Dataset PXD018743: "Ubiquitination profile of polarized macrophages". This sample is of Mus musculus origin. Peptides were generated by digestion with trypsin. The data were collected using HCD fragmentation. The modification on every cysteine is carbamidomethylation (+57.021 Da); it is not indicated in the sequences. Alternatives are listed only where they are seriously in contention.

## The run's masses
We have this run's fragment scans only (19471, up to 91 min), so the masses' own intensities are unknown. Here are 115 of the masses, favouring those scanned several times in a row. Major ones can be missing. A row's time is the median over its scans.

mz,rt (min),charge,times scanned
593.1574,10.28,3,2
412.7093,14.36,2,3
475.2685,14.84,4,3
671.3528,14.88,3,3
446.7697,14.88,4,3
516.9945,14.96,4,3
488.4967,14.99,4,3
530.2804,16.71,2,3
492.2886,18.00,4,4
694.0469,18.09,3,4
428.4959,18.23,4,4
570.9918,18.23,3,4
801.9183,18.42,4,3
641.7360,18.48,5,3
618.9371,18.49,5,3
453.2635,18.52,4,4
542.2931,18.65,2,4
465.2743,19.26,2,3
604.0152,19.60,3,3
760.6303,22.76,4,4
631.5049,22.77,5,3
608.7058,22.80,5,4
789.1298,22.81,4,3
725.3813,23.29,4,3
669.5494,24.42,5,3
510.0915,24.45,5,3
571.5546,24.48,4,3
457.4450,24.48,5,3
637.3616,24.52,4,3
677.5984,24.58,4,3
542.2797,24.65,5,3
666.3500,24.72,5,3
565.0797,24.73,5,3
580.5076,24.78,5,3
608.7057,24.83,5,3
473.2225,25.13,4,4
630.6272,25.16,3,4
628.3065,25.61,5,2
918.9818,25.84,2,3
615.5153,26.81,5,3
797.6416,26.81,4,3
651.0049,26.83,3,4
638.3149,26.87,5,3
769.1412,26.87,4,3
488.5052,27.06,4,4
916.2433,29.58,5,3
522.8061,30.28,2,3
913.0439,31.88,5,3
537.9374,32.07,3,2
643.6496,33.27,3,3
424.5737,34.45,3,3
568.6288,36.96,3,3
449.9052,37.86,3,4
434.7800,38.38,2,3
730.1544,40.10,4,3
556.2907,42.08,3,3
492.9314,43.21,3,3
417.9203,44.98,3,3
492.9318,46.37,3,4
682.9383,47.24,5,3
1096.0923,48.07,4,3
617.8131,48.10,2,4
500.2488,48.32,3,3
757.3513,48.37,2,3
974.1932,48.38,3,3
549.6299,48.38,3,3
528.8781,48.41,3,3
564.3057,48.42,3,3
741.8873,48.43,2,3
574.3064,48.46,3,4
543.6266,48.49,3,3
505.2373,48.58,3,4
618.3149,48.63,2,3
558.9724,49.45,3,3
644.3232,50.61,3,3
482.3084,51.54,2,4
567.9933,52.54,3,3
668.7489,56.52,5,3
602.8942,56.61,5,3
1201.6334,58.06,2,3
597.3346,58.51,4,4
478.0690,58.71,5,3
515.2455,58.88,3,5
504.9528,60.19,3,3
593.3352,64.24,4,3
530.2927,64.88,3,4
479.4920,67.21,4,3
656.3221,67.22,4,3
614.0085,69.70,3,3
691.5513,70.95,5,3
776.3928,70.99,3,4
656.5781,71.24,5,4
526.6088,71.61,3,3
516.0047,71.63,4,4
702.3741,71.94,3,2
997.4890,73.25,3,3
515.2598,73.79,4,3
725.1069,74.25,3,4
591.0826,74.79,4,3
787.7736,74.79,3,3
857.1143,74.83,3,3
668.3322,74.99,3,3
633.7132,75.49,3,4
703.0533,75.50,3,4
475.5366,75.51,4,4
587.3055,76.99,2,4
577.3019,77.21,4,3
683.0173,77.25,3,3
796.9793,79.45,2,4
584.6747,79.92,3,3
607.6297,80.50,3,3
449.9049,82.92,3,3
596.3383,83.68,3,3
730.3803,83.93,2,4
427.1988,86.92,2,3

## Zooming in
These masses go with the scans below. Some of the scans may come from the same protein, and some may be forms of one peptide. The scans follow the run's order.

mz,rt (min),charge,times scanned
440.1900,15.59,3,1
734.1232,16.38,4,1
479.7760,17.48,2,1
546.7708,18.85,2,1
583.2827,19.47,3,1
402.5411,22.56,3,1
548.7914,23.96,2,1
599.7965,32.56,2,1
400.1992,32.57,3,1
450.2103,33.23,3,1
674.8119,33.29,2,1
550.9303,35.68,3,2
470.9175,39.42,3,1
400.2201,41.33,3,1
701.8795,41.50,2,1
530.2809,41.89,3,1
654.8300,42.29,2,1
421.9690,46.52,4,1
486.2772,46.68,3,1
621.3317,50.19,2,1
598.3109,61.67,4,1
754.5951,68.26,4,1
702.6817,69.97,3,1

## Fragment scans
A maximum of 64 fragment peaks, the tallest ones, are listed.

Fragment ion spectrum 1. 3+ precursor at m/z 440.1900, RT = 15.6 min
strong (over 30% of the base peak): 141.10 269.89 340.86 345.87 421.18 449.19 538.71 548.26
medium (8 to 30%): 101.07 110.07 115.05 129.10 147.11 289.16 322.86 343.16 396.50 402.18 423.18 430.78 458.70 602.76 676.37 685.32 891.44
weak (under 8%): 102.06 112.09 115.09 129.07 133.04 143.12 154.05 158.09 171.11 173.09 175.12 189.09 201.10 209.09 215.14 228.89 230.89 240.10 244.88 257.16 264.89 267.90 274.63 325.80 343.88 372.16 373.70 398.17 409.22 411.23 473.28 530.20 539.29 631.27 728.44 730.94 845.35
Proposed peptide: K(gg)CACHVCGGR
Match confidence: 99%
Fragment matches: 110.07 = imm. H | 112.09 = imm. R-NH3 | 133.04 = imm. C(cam) | 158.09 = y_1-NH3 | 175.12 = y_1 | 274.63 = y_5^2+ | 289.16 = y_3 | 343.16 = y_6^2+ | 423.18 = y_7^2+ | 449.19 = y_4 | 458.70 = y_8^2+ | 530.20 = y_9-NH3^2+ | 538.71 = y_9^2+ | 548.26 = y_5 | 685.32 = y_6 | 845.35 = y_7

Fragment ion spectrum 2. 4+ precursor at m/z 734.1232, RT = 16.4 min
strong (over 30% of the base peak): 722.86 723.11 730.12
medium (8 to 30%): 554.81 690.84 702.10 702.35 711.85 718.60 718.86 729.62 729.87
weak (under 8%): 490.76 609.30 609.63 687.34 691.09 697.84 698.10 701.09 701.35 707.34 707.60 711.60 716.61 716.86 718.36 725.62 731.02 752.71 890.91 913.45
Proposed peptide: no reliable match

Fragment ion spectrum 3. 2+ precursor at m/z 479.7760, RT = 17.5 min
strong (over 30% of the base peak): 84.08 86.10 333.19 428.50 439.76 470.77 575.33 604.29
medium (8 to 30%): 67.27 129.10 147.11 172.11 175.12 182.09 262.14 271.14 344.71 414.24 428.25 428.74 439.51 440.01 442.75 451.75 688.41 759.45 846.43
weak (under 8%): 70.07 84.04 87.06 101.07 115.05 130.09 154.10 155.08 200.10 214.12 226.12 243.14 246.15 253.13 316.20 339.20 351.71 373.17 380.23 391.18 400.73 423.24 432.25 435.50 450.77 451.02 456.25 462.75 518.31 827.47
Proposed peptide: QAALK(gg)SAR
Match confidence: 99%
Fragment matches: 84.04 = imm. Q-NH3 | 86.10 = imm. L/I | 101.07 = a_1 | 172.11 = a_2 | 175.12 = y_1 | 182.09 = b_2-H2O | 200.10 = b_2 | 243.14 = a_3 | 246.15 = y_2 | 253.13 = b_3-H2O | 271.14 = b_3 | 333.19 = y_3 | 344.71 = y_5^2+ | 380.23 = y_6^2+ | 470.77 = prec-H2O^2+ | 575.33 = y_4 | 688.41 = y_5 | 759.45 = y_6

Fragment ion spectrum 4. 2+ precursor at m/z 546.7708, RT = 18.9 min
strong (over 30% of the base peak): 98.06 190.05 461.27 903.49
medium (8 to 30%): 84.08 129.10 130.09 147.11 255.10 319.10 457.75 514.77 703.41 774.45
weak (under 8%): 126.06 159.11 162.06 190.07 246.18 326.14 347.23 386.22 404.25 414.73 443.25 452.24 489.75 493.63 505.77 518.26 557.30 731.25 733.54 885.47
Proposed peptide: (ac)-M(ox)EAK(gg)GGTVK
Match confidence: 99%
Fragment matches: 84.08 = imm. K-NH3 | 129.10 = y_1-H2O | 130.09 = y_1-NH3 | 147.11 = y_1 | 162.06 = a_1 | 190.05 = b_1 | 246.18 = y_2 | 255.10 = b_2-CH4SO | 319.10 = b_2 | 326.14 = b_3-CH4SO | 347.23 = y_3 | 404.25 = y_4 | 443.25 = y_8-H2O^2+ | 452.24 = y_8^2+ | 461.27 = y_5 | 514.77 = prec-CH4SO^2+ | 703.41 = y_6 | 774.45 = y_7 | 885.47 = y_8-H2O | 903.49 = y_8

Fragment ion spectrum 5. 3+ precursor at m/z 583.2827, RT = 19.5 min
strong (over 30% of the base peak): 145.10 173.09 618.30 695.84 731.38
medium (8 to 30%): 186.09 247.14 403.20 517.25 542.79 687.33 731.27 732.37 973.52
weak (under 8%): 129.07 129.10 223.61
Proposed peptide: TAGQSSDQK(gg)LTNNNR
Match confidence: 99%
Fragment matches: 129.07 = int(AG) | 145.10 = a_2 | 173.09 = b_2 | 186.09 = int(GQ) | 403.20 = y_3 | 517.25 = y_4 | 618.30 = y_5 | 687.33 = y_11-NH3^2+ | 695.84 = y_11^2+ | 731.38 = y_6 | 973.52 = y_7

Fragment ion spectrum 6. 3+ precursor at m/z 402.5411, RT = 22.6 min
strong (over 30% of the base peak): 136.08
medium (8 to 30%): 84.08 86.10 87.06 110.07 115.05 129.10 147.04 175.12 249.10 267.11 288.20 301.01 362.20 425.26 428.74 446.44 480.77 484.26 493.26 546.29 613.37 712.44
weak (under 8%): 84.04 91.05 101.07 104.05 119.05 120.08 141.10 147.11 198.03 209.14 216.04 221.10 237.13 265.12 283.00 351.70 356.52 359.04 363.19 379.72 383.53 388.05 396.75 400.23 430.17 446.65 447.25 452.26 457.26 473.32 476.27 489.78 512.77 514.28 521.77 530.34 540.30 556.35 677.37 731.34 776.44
Proposed peptide: YEHVM(ox)K(gg)LR
Match confidence: 99%
Fragment matches: 84.04 = imm. E-H2O | 86.10 = imm. L/I | 104.05 = imm. M | 110.07 = imm. H | 136.08 = imm. Y | 175.12 = y_1 | 265.12 = a_2 | 288.20 = y_2 | 425.26 = y_6-CH4SO^2+ | 430.17 = b_3 | 457.26 = y_6^2+ | 489.78 = y_7-CH4SO^2+ | 512.77 = y_7-H2O^2+ | 521.77 = y_7^2+ | 530.34 = y_3 | 613.37 = y_4-CH4SO | 677.37 = y_4 | 712.44 = y_5-CH4SO | 776.44 = y_5

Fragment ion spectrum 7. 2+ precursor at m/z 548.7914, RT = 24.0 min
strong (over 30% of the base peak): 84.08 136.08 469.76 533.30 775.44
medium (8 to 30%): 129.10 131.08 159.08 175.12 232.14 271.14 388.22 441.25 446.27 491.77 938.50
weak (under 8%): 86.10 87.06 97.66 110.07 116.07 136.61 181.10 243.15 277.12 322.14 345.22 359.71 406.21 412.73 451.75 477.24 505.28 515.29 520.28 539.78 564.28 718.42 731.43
Proposed peptide: SAYK(gg)STIGR
Match confidence: 99%
Fragment matches: 86.10 = imm. L/I | 131.08 = a_2 | 136.08 = imm. Y | 159.08 = b_2 | 175.12 = y_1 | 232.14 = y_2 | 322.14 = b_3 | 345.22 = y_3 | 388.22 = y_6^2+ | 406.21 = int(YK(gg)) | 446.27 = y_4 | 469.76 = y_7^2+ | 477.24 = int(AYK(gg)) | 505.28 = y_8^2+ | 515.29 = y_5-H2O | 533.30 = y_5 | 564.28 = b_4 | 775.44 = y_6 | 938.50 = y_7

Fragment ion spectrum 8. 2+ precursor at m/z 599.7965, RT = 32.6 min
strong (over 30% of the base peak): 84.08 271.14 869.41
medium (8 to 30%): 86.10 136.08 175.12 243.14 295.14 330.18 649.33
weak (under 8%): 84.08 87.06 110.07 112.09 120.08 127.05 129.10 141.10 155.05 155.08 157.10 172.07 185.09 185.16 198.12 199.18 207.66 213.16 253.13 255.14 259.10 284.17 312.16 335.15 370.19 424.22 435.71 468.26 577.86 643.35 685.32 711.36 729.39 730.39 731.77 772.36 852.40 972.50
Proposed peptide: SK(gg)PSYFAER
Match confidence: 98%
Fragment matches: 112.09 = imm. R-NH3 | 120.08 = imm. F | 136.08 = imm. Y | 175.12 = y_1 | 312.16 = b_2-H2O | 330.18 = b_2 | 685.32 = y_5 | 772.36 = y_6 | 869.41 = y_7

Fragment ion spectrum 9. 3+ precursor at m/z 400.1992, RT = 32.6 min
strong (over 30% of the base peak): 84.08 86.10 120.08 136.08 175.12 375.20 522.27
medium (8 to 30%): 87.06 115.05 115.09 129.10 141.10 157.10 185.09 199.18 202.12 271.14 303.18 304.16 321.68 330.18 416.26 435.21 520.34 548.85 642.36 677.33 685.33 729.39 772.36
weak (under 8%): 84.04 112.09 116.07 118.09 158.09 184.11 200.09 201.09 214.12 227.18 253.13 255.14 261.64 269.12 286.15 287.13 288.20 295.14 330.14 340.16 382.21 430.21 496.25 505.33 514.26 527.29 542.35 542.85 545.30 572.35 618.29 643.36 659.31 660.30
Same neutral mass as scan 8, at another charge and at about the same time. Recurring here: that scan's b_2, y_1, y_5 and y_6.
Proposed peptide: SK(gg)PSYFAER
Match confidence: 99%
Fragment matches: 84.04 = imm. E-H2O | 112.09 = imm. R-NH3 | 120.08 = imm. F | 136.08 = imm. Y | 157.10 = int(PS-CO) | 158.09 = y_1-NH3 | 175.12 = y_1 | 185.09 = int(PS) | 201.09 = int(AE) | 214.12 = b_3^2+ | 261.64 = y_4^2+ | 286.15 = y_2-H2O | 287.13 = y_2-NH3 | 304.16 = y_2 | 330.18 = b_2 | 375.20 = y_3 | 435.21 = y_7^2+ | 496.25 = b_4-H2O | 514.26 = b_4 | 522.27 = y_4 | 659.31 = b_5-H2O | 660.30 = b_5-NH3 | 677.33 = b_5 | 685.33 = y_5 | 772.36 = y_6

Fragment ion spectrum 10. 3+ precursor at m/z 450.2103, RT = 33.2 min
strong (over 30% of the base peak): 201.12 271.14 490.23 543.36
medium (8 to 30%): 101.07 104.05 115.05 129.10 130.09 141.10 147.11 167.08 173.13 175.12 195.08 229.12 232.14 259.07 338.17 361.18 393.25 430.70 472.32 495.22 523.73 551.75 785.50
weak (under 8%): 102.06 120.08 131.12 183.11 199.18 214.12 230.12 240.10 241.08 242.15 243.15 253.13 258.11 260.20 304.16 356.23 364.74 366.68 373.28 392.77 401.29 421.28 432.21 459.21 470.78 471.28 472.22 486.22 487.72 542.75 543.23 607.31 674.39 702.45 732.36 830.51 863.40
Proposed peptide: DLQEMK(gg)EEGR
Match confidence: 99%
Fragment matches: 101.07 = imm. Q | 102.06 = imm. E | 104.05 = imm. M | 175.12 = y_1 | 201.12 = a_2 | 229.12 = b_2 | 232.14 = y_2 | 361.18 = y_3 | 366.68 = y_5^2+ | 432.21 = y_6^2+ | 472.22 = y_4-H2O | 486.22 = b_4 | 487.72 = y_7-H2O^2+ | 490.23 = y_4 | 551.75 = y_8-H2O^2+ | 732.36 = y_5 | 863.40 = y_6

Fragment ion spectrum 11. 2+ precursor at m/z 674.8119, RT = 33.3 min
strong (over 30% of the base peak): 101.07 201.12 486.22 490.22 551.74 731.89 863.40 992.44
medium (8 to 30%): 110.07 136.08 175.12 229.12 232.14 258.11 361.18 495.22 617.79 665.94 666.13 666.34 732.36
The same neutral mass as scan 10, at another charge and at about the same time. The peaks in common include scan 10's b_2, b_4, y_1, y_2, y_3, y_4, y_5 and y_6.
Proposed peptide: DLQEMK(gg)EEGR
Match confidence: 99%
Fragment matches: 101.07 = imm. Q | 175.12 = y_1 | 201.12 = a_2 | 229.12 = b_2 | 232.14 = y_2 | 258.11 = int(QE) | 361.18 = y_3 | 486.22 = b_4 | 490.22 = y_4 | 551.74 = y_8-H2O^2+ | 732.36 = y_5 | 863.40 = y_6 | 992.44 = y_7

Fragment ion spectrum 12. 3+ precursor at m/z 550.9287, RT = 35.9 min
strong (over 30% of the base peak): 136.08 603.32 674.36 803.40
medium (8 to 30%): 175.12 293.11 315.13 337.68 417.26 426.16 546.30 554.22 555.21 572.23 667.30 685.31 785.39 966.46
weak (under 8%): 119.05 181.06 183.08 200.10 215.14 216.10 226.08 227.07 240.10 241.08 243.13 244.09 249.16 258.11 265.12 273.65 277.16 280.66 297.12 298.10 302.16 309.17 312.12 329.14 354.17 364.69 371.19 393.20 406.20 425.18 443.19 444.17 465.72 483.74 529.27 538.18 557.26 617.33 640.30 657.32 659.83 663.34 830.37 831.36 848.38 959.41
Proposed peptide: QDAQELYEAGEK(gg)R
Match confidence: 99%
Fragment matches: 136.08 = imm. Y | 175.12 = y_1 | 200.10 = int(AQ) | 215.14 = int(EL-CO) | 216.10 = a_2 | 226.08 = b_2-H2O | 227.07 = b_2-NH3 | 240.10 = int(QE-H2O) | 243.13 = int(EL) | 244.09 = b_2 | 249.16 = int(LY-CO) | 258.11 = int(QE) | 265.12 = int(YE-CO) | 273.65 = y_3^2+ | 277.16 = int(LY) | 293.11 = int(YE) | 297.12 = b_3-H2O | 298.10 = b_3-NH3 | 302.16 = y_4^2+ | 315.13 = b_3 | 329.14 = int(AQE) | 337.68 = y_5^2+ | 371.19 = int(QEL) | 393.20 = y_6-H2O^2+ | 406.20 = int(ELY) | 417.26 = y_2 | 425.18 = b_4-H2O | 426.16 = b_4-NH3 | 443.19 = b_4 | 444.17 = int(DAQE) | 483.74 = y_7^2+ | 529.27 = y_3-NH3 | 546.30 = y_3 | 554.22 = b_5-H2O | 555.21 = b_5-NH3 | 572.23 = b_5 | 603.32 = y_4 | 657.32 = a_6 | 659.83 = y_10-H2O^2+ | 667.30 = b_6-H2O | 674.36 = y_5 | 685.31 = b_6 | 785.39 = y_6-H2O | 803.40 = y_6 | 830.37 = b_7-H2O | 831.36 = b_7-NH3 | 848.38 = b_7 | 959.41 = b_8-H2O | 966.46 = y_7

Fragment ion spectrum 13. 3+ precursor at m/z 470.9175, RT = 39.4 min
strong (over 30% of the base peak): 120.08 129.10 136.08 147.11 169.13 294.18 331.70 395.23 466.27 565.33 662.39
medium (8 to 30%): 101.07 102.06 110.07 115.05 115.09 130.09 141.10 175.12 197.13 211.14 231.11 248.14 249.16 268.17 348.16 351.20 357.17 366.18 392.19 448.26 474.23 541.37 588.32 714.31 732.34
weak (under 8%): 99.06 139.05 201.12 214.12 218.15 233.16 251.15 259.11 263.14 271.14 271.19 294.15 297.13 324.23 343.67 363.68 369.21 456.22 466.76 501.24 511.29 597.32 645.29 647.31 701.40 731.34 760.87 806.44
Proposed peptide: QFK(gg)SGSPVATFK
Match confidence: 99%
Fragment matches: 101.07 = a_1 | 120.08 = imm. F | 129.10 = y_1-H2O | 130.09 = y_1-NH3 | 147.11 = y_1 | 169.13 = int(PV-CO) | 197.13 = int(PV) | 248.14 = a_2 | 259.11 = b_2-NH3 | 268.17 = int(PVA) | 294.15 = b_4-H2O^2+ | 294.18 = y_2 | 331.70 = y_6^2+ | 366.18 = b_6-H2O^2+ | 369.21 = int(PVAT) | 395.23 = y_3 | 448.26 = y_4-H2O | 466.27 = y_4 | 474.23 = int(K(gg)SGS) | 501.24 = b_3-NH3 | 565.33 = y_5 | 645.29 = b_5-NH3 | 662.39 = y_6 | 731.34 = b_6-H2O | 732.34 = b_6-NH3 | 806.44 = y_8

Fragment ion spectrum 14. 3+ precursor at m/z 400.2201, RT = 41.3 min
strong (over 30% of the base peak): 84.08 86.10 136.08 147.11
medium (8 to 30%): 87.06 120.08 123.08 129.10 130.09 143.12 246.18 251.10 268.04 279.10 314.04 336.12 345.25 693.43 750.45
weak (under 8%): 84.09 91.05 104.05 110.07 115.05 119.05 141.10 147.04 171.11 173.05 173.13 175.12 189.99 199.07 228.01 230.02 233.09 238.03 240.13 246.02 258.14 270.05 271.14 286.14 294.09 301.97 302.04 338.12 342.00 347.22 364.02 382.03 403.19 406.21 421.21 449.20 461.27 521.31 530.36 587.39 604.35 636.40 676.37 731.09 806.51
Proposed peptide: YDGIYK(gg)VVK
Match confidence: 99%
Fragment matches: 84.08 = imm. K-NH3 | 86.10 = imm. L/I | 129.10 = y_1-H2O | 130.09 = y_1-NH3 | 136.08 = imm. Y | 143.12 = int(GI-CO) | 147.11 = y_1 | 171.11 = int(GI) | 173.05 = int(DG) | 173.13 = y_3^2+ | 246.18 = y_2 | 251.10 = a_2 | 279.10 = b_2 | 286.14 = int(DGI) | 336.12 = b_3 | 345.25 = y_3 | 406.21 = int(YK(gg)) | 421.21 = a_4 | 449.20 = b_4 | 587.39 = y_4 | 604.35 = int(YK(gg)VV) | 750.45 = y_5

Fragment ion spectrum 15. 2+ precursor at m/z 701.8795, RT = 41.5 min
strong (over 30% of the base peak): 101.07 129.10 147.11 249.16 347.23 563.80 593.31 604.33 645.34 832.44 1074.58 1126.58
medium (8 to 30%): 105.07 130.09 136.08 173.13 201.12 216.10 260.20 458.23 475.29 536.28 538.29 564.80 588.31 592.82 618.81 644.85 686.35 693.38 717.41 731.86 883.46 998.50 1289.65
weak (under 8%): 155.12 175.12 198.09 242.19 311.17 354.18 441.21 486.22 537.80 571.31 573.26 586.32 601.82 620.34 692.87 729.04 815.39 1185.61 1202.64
Proposed peptide: ISQK(gg)DIEQSIK
Match confidence: 99%
Fragment matches: 101.07 = imm. Q | 129.10 = y_1-H2O | 130.09 = y_1-NH3 | 147.11 = y_1 | 173.13 = a_2 | 198.09 = int(SQ-H2O) | 201.12 = b_2 | 216.10 = int(SQ) | 242.19 = y_2-H2O | 260.20 = y_2 | 311.17 = b_3-H2O | 347.23 = y_3 | 458.23 = int(SQK(gg)) | 475.29 = y_4 | 486.22 = int(DIEQ) | 537.80 = y_8^2+ | 571.31 = b_4 | 573.26 = int(SQK(gg)D) | 586.32 = y_5-H2O | 592.82 = y_9-H2O^2+ | 593.31 = y_9-NH3^2+ | 601.82 = y_9^2+ | 604.33 = y_5 | 645.34 = y_10^2+ | 686.35 = b_5 | 692.87 = prec-H2O^2+ | 693.38 = prec-NH3^2+ | 717.41 = y_6 | 832.44 = y_7 | 1074.58 = y_8 | 1185.61 = y_9-NH3 | 1202.64 = y_9 | 1289.65 = y_10

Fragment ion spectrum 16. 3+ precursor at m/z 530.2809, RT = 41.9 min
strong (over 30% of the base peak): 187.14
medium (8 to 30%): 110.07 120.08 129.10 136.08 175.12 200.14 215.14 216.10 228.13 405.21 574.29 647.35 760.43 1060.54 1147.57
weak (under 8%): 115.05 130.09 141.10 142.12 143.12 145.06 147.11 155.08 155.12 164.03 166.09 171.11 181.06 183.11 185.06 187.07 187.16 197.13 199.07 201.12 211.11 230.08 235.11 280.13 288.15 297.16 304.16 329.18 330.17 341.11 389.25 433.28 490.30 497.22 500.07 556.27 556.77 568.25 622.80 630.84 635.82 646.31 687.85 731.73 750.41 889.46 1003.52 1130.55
Proposed peptide: TLNLSGNELK(gg)TER
Match confidence: 99%
Fragment matches: 145.06 = int(SG) | 175.12 = y_1 | 183.11 = int(LS-H2O) | 187.14 = a_2 | 197.13 = b_2-H2O | 200.14 = int(LN-CO) | 201.12 = int(LS) | 215.14 = b_2 | 228.13 = int(LN) | 304.16 = y_2 | 329.18 = b_3 | 405.21 = y_3 | 574.29 = y_9^2+ | 630.84 = y_10^2+ | 647.35 = y_4 | 687.85 = y_11^2+ | 760.43 = y_5 | 1003.52 = y_7 | 1060.54 = y_8 | 1130.55 = y_9-NH3 | 1147.57 = y_9

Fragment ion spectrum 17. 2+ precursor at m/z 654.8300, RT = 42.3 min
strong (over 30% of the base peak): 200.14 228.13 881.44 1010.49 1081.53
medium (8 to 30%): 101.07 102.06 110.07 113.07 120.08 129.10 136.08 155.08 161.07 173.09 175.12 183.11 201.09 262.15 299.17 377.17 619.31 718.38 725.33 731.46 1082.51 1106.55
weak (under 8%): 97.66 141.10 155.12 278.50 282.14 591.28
Proposed peptide: NLAEYVK(gg)DSR
Match confidence: 99%
Fragment matches: 102.06 = imm. E | 136.08 = imm. Y | 173.09 = int(AE-CO) | 175.12 = y_1 | 200.14 = a_2 | 201.09 = int(AE) | 228.13 = b_2 | 262.15 = y_2 | 282.14 = b_3-NH3 | 299.17 = b_3 | 377.17 = y_3 | 591.28 = b_5 | 619.31 = y_4 | 718.38 = y_5 | 881.44 = y_6 | 1010.49 = y_7 | 1081.53 = y_8

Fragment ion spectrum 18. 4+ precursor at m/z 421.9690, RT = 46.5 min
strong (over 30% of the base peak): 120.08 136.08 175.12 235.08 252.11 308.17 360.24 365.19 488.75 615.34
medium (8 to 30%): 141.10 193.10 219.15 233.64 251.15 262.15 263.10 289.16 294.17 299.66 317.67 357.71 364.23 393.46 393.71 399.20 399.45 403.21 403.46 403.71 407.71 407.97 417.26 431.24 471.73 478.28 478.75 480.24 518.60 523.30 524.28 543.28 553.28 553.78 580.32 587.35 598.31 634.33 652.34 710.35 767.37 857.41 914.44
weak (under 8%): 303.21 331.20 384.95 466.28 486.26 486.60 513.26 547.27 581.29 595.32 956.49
Proposed peptide: NHLLHVFDEYK(gg)R
Match confidence: 99%
Fragment matches: 120.08 = imm. F | 136.08 = imm. Y | 175.12 = y_1 | 235.08 = b_2-NH3 | 251.15 = int(HL) | 252.11 = b_2 | 263.10 = int(FD) | 299.66 = b_5-NH3^2+ | 308.17 = b_5^2+ | 357.71 = b_6^2+ | 364.23 = int(HLL) | 365.19 = b_3 | 393.46 = y_11^4+ | 393.71 = y_11^4+ M+1 | 417.26 = y_2 | 431.24 = b_7^2+ | 478.28 = b_4 | 480.24 = b_8-NH3^2+ | 488.75 = b_8^2+ | 524.28 = y_11^3+ | 553.28 = b_9^2+ | 553.78 = b_9^2+ M+1 | 580.32 = y_3 | 598.31 = b_5-NH3 | 615.34 = b_5

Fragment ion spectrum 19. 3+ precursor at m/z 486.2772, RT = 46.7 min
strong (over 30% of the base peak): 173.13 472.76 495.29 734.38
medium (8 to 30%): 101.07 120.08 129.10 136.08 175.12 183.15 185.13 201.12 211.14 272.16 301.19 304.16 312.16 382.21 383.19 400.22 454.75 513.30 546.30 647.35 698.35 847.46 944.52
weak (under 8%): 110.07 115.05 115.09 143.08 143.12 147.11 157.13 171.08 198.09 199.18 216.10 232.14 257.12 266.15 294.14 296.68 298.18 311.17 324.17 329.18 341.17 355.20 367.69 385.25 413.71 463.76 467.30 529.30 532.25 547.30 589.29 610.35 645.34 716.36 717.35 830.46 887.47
Proposed peptide: QSLALPLSTK(gg)ER
Match confidence: 99%
Fragment matches: 101.07 = a_1 | 157.13 = int(LA-CO) | 173.13 = int(SL-CO) | 175.12 = y_1 | 183.15 = int(LP-CO) | 185.13 = int(LA) | 198.09 = b_2-H2O | 201.12 = int(SL) | 211.14 = int(LP) | 216.10 = b_2 | 272.16 = int(SLA) | 298.18 = int(PLS) | 301.19 = a_3 | 304.16 = y_2 | 311.17 = b_3-H2O | 312.16 = b_3-NH3 | 324.17 = y_4^2+ | 329.18 = b_3 | 367.69 = y_5^2+ | 382.21 = b_4-H2O | 383.19 = b_4-NH3 | 385.25 = int(SLAL) | 400.22 = b_4 | 463.76 = y_7-H2O^2+ | 472.76 = y_7^2+ | 495.29 = b_5-H2O | 513.30 = b_5 | 529.30 = y_8^2+ | 546.30 = y_3 | 610.35 = b_6 | 647.35 = y_4 | 716.36 = y_5-H2O | 717.35 = y_5-NH3 | 734.38 = y_5 | 847.46 = y_6 | 944.52 = y_7

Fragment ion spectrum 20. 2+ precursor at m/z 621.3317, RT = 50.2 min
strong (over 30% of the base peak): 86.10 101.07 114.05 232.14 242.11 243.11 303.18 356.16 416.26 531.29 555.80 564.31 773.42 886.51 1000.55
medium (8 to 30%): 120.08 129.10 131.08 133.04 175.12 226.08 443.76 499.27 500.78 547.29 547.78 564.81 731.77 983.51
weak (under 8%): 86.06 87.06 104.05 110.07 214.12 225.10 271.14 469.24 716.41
Proposed peptide: (ac)-AQNLK(gg)DLAGR
Match confidence: 99%
Fragment matches: 86.06 = a_1 | 86.10 = imm. L/I | 87.06 = imm. N | 101.07 = imm. Q | 114.05 = b_1 | 175.12 = y_1 | 214.12 = a_2 | 232.14 = y_2 | 242.11 = b_2 | 243.11 = int(QN) | 303.18 = y_3 | 356.16 = b_3 | 416.26 = y_4 | 443.76 = y_7^2+ | 469.24 = b_4 | 500.78 = y_8^2+ | 531.29 = y_5 | 555.80 = y_9-H2O^2+ | 564.81 = y_9^2+ | 773.42 = y_6 | 886.51 = y_7 | 983.51 = y_8-NH3 | 1000.55 = y_8

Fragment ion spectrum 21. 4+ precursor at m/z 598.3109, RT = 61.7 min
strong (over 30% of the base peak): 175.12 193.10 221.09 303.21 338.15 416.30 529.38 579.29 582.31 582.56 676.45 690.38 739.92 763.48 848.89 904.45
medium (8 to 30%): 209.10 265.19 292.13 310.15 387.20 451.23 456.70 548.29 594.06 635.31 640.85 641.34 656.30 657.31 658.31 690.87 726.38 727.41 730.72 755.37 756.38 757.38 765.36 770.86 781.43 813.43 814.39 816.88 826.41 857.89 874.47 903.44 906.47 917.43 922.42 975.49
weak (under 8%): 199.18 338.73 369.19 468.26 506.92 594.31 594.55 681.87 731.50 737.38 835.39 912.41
Proposed peptide: (ac)-SAHLQWM(ox)VVRNCSSFLIKR
Match confidence: 99%
Fragment matches: 175.12 = y_1 | 209.10 = int(AH) | 265.19 = y_4^2+ | 303.21 = y_2 | 310.15 = a_3 | 338.15 = b_3 | 338.73 = y_5^2+ | 416.30 = y_3 | 451.23 = b_4 | 456.70 = b_7^2+ | 529.38 = y_4 | 548.29 = y_17^4+ | 579.29 = b_5 | 582.31 = prec-CH4SO^4+ | 582.56 = prec-CH4SO^4+ M+1 | 594.06 = prec-NH3^4+ | 594.31 = prec-NH3^4+ M+1 | 640.85 = y_10^2+ | 676.45 = y_5 | 681.87 = y_11-NH3^2+ | 690.38 = y_11^2+ | 730.72 = y_17^3+ | 739.92 = y_12^2+ | 763.48 = y_6 | 770.86 = b_12^2+ | 781.43 = y_13-CH4SO^2+ | 813.43 = y_13^2+ | 848.89 = b_14-H2O^2+ | 857.89 = b_14^2+ | 874.47 = y_14-CH4SO^2+ | 906.47 = y_14^2+ | 912.41 = b_7 | 922.42 = b_15-H2O^2+

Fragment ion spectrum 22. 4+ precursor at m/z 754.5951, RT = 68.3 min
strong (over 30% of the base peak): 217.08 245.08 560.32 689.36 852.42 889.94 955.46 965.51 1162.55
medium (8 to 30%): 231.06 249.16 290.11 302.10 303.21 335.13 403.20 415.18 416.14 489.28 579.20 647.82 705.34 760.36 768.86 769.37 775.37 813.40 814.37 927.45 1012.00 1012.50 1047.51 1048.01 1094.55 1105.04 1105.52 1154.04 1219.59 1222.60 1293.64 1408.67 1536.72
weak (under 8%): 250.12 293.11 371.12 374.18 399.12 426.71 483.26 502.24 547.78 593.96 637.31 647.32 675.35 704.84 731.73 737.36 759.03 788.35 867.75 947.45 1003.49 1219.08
Proposed peptide: DEGNYLDDALMK(gg)QDAQELYEAGEKR
Match confidence: 99%
Fragment matches: 217.08 = a_2 | 231.06 = int(DD) | 245.08 = b_2 | 293.11 = int(YE) | 302.10 = b_3 | 303.21 = y_2 | 335.13 = int(GNY) | 374.18 = int(MK(gg)) | 399.12 = b_4-NH3 | 415.18 = int(LDDA) | 416.14 = b_4 | 426.71 = y_7^2+ | 483.26 = y_8^2+ | 489.28 = y_4 | 502.24 = int(MK(gg)Q) | 547.78 = y_9^2+ | 560.32 = y_5 | 579.20 = b_5 | 637.31 = y_15^3+ | 647.32 = y_11^2+ | 689.36 = y_6 | 704.84 = y_12^2+ | 760.36 = y_13-NH3^2+ | 768.86 = y_13^2+ | 769.37 = y_13^2+ M+1 | 775.37 = y_19^3+ | 852.42 = y_7 | 889.94 = y_14^2+ | 955.46 = y_15^2+ | 965.51 = y_8 | 1003.49 = y_16-NH3^2+ | 1012.00 = y_16^2+ | 1012.50 = y_16^2+ M+1 | 1047.51 = y_17^2+ | 1048.01 = y_17^2+ M+1 | 1094.55 = y_9 | 1105.04 = y_18^2+ | 1154.04 = y_19-NH3^2+ | 1162.55 = y_19^2+ | 1219.08 = y_20^2+ | 1222.60 = y_10 | 1293.64 = y_11 | 1408.67 = y_12 | 1536.72 = y_13

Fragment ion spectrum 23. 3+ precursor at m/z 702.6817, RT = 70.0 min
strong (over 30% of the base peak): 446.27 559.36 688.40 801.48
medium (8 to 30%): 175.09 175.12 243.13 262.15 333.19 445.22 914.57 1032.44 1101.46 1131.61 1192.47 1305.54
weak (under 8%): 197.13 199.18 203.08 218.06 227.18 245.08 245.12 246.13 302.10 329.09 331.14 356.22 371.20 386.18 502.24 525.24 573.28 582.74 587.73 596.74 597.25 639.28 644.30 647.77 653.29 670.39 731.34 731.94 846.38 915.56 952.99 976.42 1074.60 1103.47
Proposed peptide: AMK(gg)GAGTDEGCLIEILASR
Match confidence: 99%
Fragment matches: 175.09 = a_2 | 175.12 = y_1 | 199.18 = int(LI-CO) | 203.08 = b_2 | 218.06 = int(GC) | 227.18 = int(LI) | 243.13 = int(IE) | 245.08 = int(DE) | 245.12 = y_2-NH3 | 262.15 = y_2 | 302.10 = int(DEG) | 331.14 = int(GCL) | 333.19 = y_3 | 356.22 = int(LIE) | 371.20 = int(K(gg)GA) | 445.22 = b_3 | 446.27 = y_4 | 502.24 = b_4 | 559.36 = y_5 | 573.28 = b_5 | 587.73 = b_11-H2O^2+ | 596.74 = b_11^2+ | 653.29 = b_12^2+ | 670.39 = y_6-H2O | 688.40 = y_6 | 731.34 = b_7 | 801.48 = y_7 | 846.38 = b_8 | 914.57 = y_8 | 1032.44 = b_10 | 1074.60 = y_9 | 1131.61 = y_10 | 1192.47 = b_11 | 1305.54 = b_12

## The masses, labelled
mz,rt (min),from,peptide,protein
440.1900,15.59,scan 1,K(gg)CACHVCGGR,Uhrf1
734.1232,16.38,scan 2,unlabelled,-
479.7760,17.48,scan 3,QAALK(gg)SAR,Colgalt1
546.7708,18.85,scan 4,(ac)-M(ox)EAK(gg)GGTVK,Anxa4
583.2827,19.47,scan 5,TAGQSSDQK(gg)LTNNNR,Uhrf1
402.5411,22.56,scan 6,YEHVM(ox)K(gg)LR,Colgalt1
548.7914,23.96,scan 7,SAYK(gg)STIGR,Anxa4
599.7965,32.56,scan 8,SK(gg)PSYFAER,Anxa4
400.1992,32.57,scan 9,SK(gg)PSYFAER,Anxa4
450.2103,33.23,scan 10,DLQEMK(gg)EEGR,Slc2a1
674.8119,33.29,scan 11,DLQEMK(gg)EEGR,Slc2a1
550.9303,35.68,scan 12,QDAQELYEAGEK(gg)R,Anxa4
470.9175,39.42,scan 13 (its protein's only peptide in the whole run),QFK(gg)SGSPVATFK,Grwd1 (rests on one peptide)
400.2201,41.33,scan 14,YDGIYK(gg)VVK,Uhrf1 (or a close relative)
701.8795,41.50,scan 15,ISQK(gg)DIEQSIK,Anxa4
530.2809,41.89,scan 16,TLNLSGNELK(gg)TER,Nxf1
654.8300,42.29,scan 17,NLAEYVK(gg)DSR,Nxf1
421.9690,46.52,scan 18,NHLLHVFDEYK(gg)R,Anxa4
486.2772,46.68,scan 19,QSLALPLSTK(gg)ER,Uhrf1
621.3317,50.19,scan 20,(ac)-AQNLK(gg)DLAGR,Phb2
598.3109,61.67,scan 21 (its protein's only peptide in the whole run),(ac)-SAHLQWM(ox)VVRNCSSFLIKR,Rpl28 (rests on one peptide)
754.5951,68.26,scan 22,DEGNYLDDALMK(gg)QDAQELYEAGEKR,Anxa4
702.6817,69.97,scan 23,AMK(gg)GAGTDEGCLIEILASR,Anxa4

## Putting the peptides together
- Scans 1, 5, 14 and 19: 4 peptides of E3 ubiquitin-protein ligase UHRF1 (Uhrf1, Q8VDF2). These scans cover residues 75-86, 320-329, 497-511 and 559-567 of its 782 residues. 1 of the peptides could also come from a close relative.
- Scans 3 and 6: 2 peptides of Procollagen galactosyltransferase 1 (Colgalt1, Q8K297). These scans cover residues 135-150 of its 617 residues.
- Scans 4, 7, 8, 9, 12, 15, 18, 22 and 23: 8 peptides of Annexin A4 (Anxa4, P97429). These scans cover residues 1-9, 54-62, 98-116, 161-185, 203-225 and 245-253 of its 319 residues.
- Scans 16 and 17: 2 peptides of Nuclear RNA export factor 1 (Nxf1, Q99JX7). These scans cover residues 294-306 and 430-439 of its 618 residues.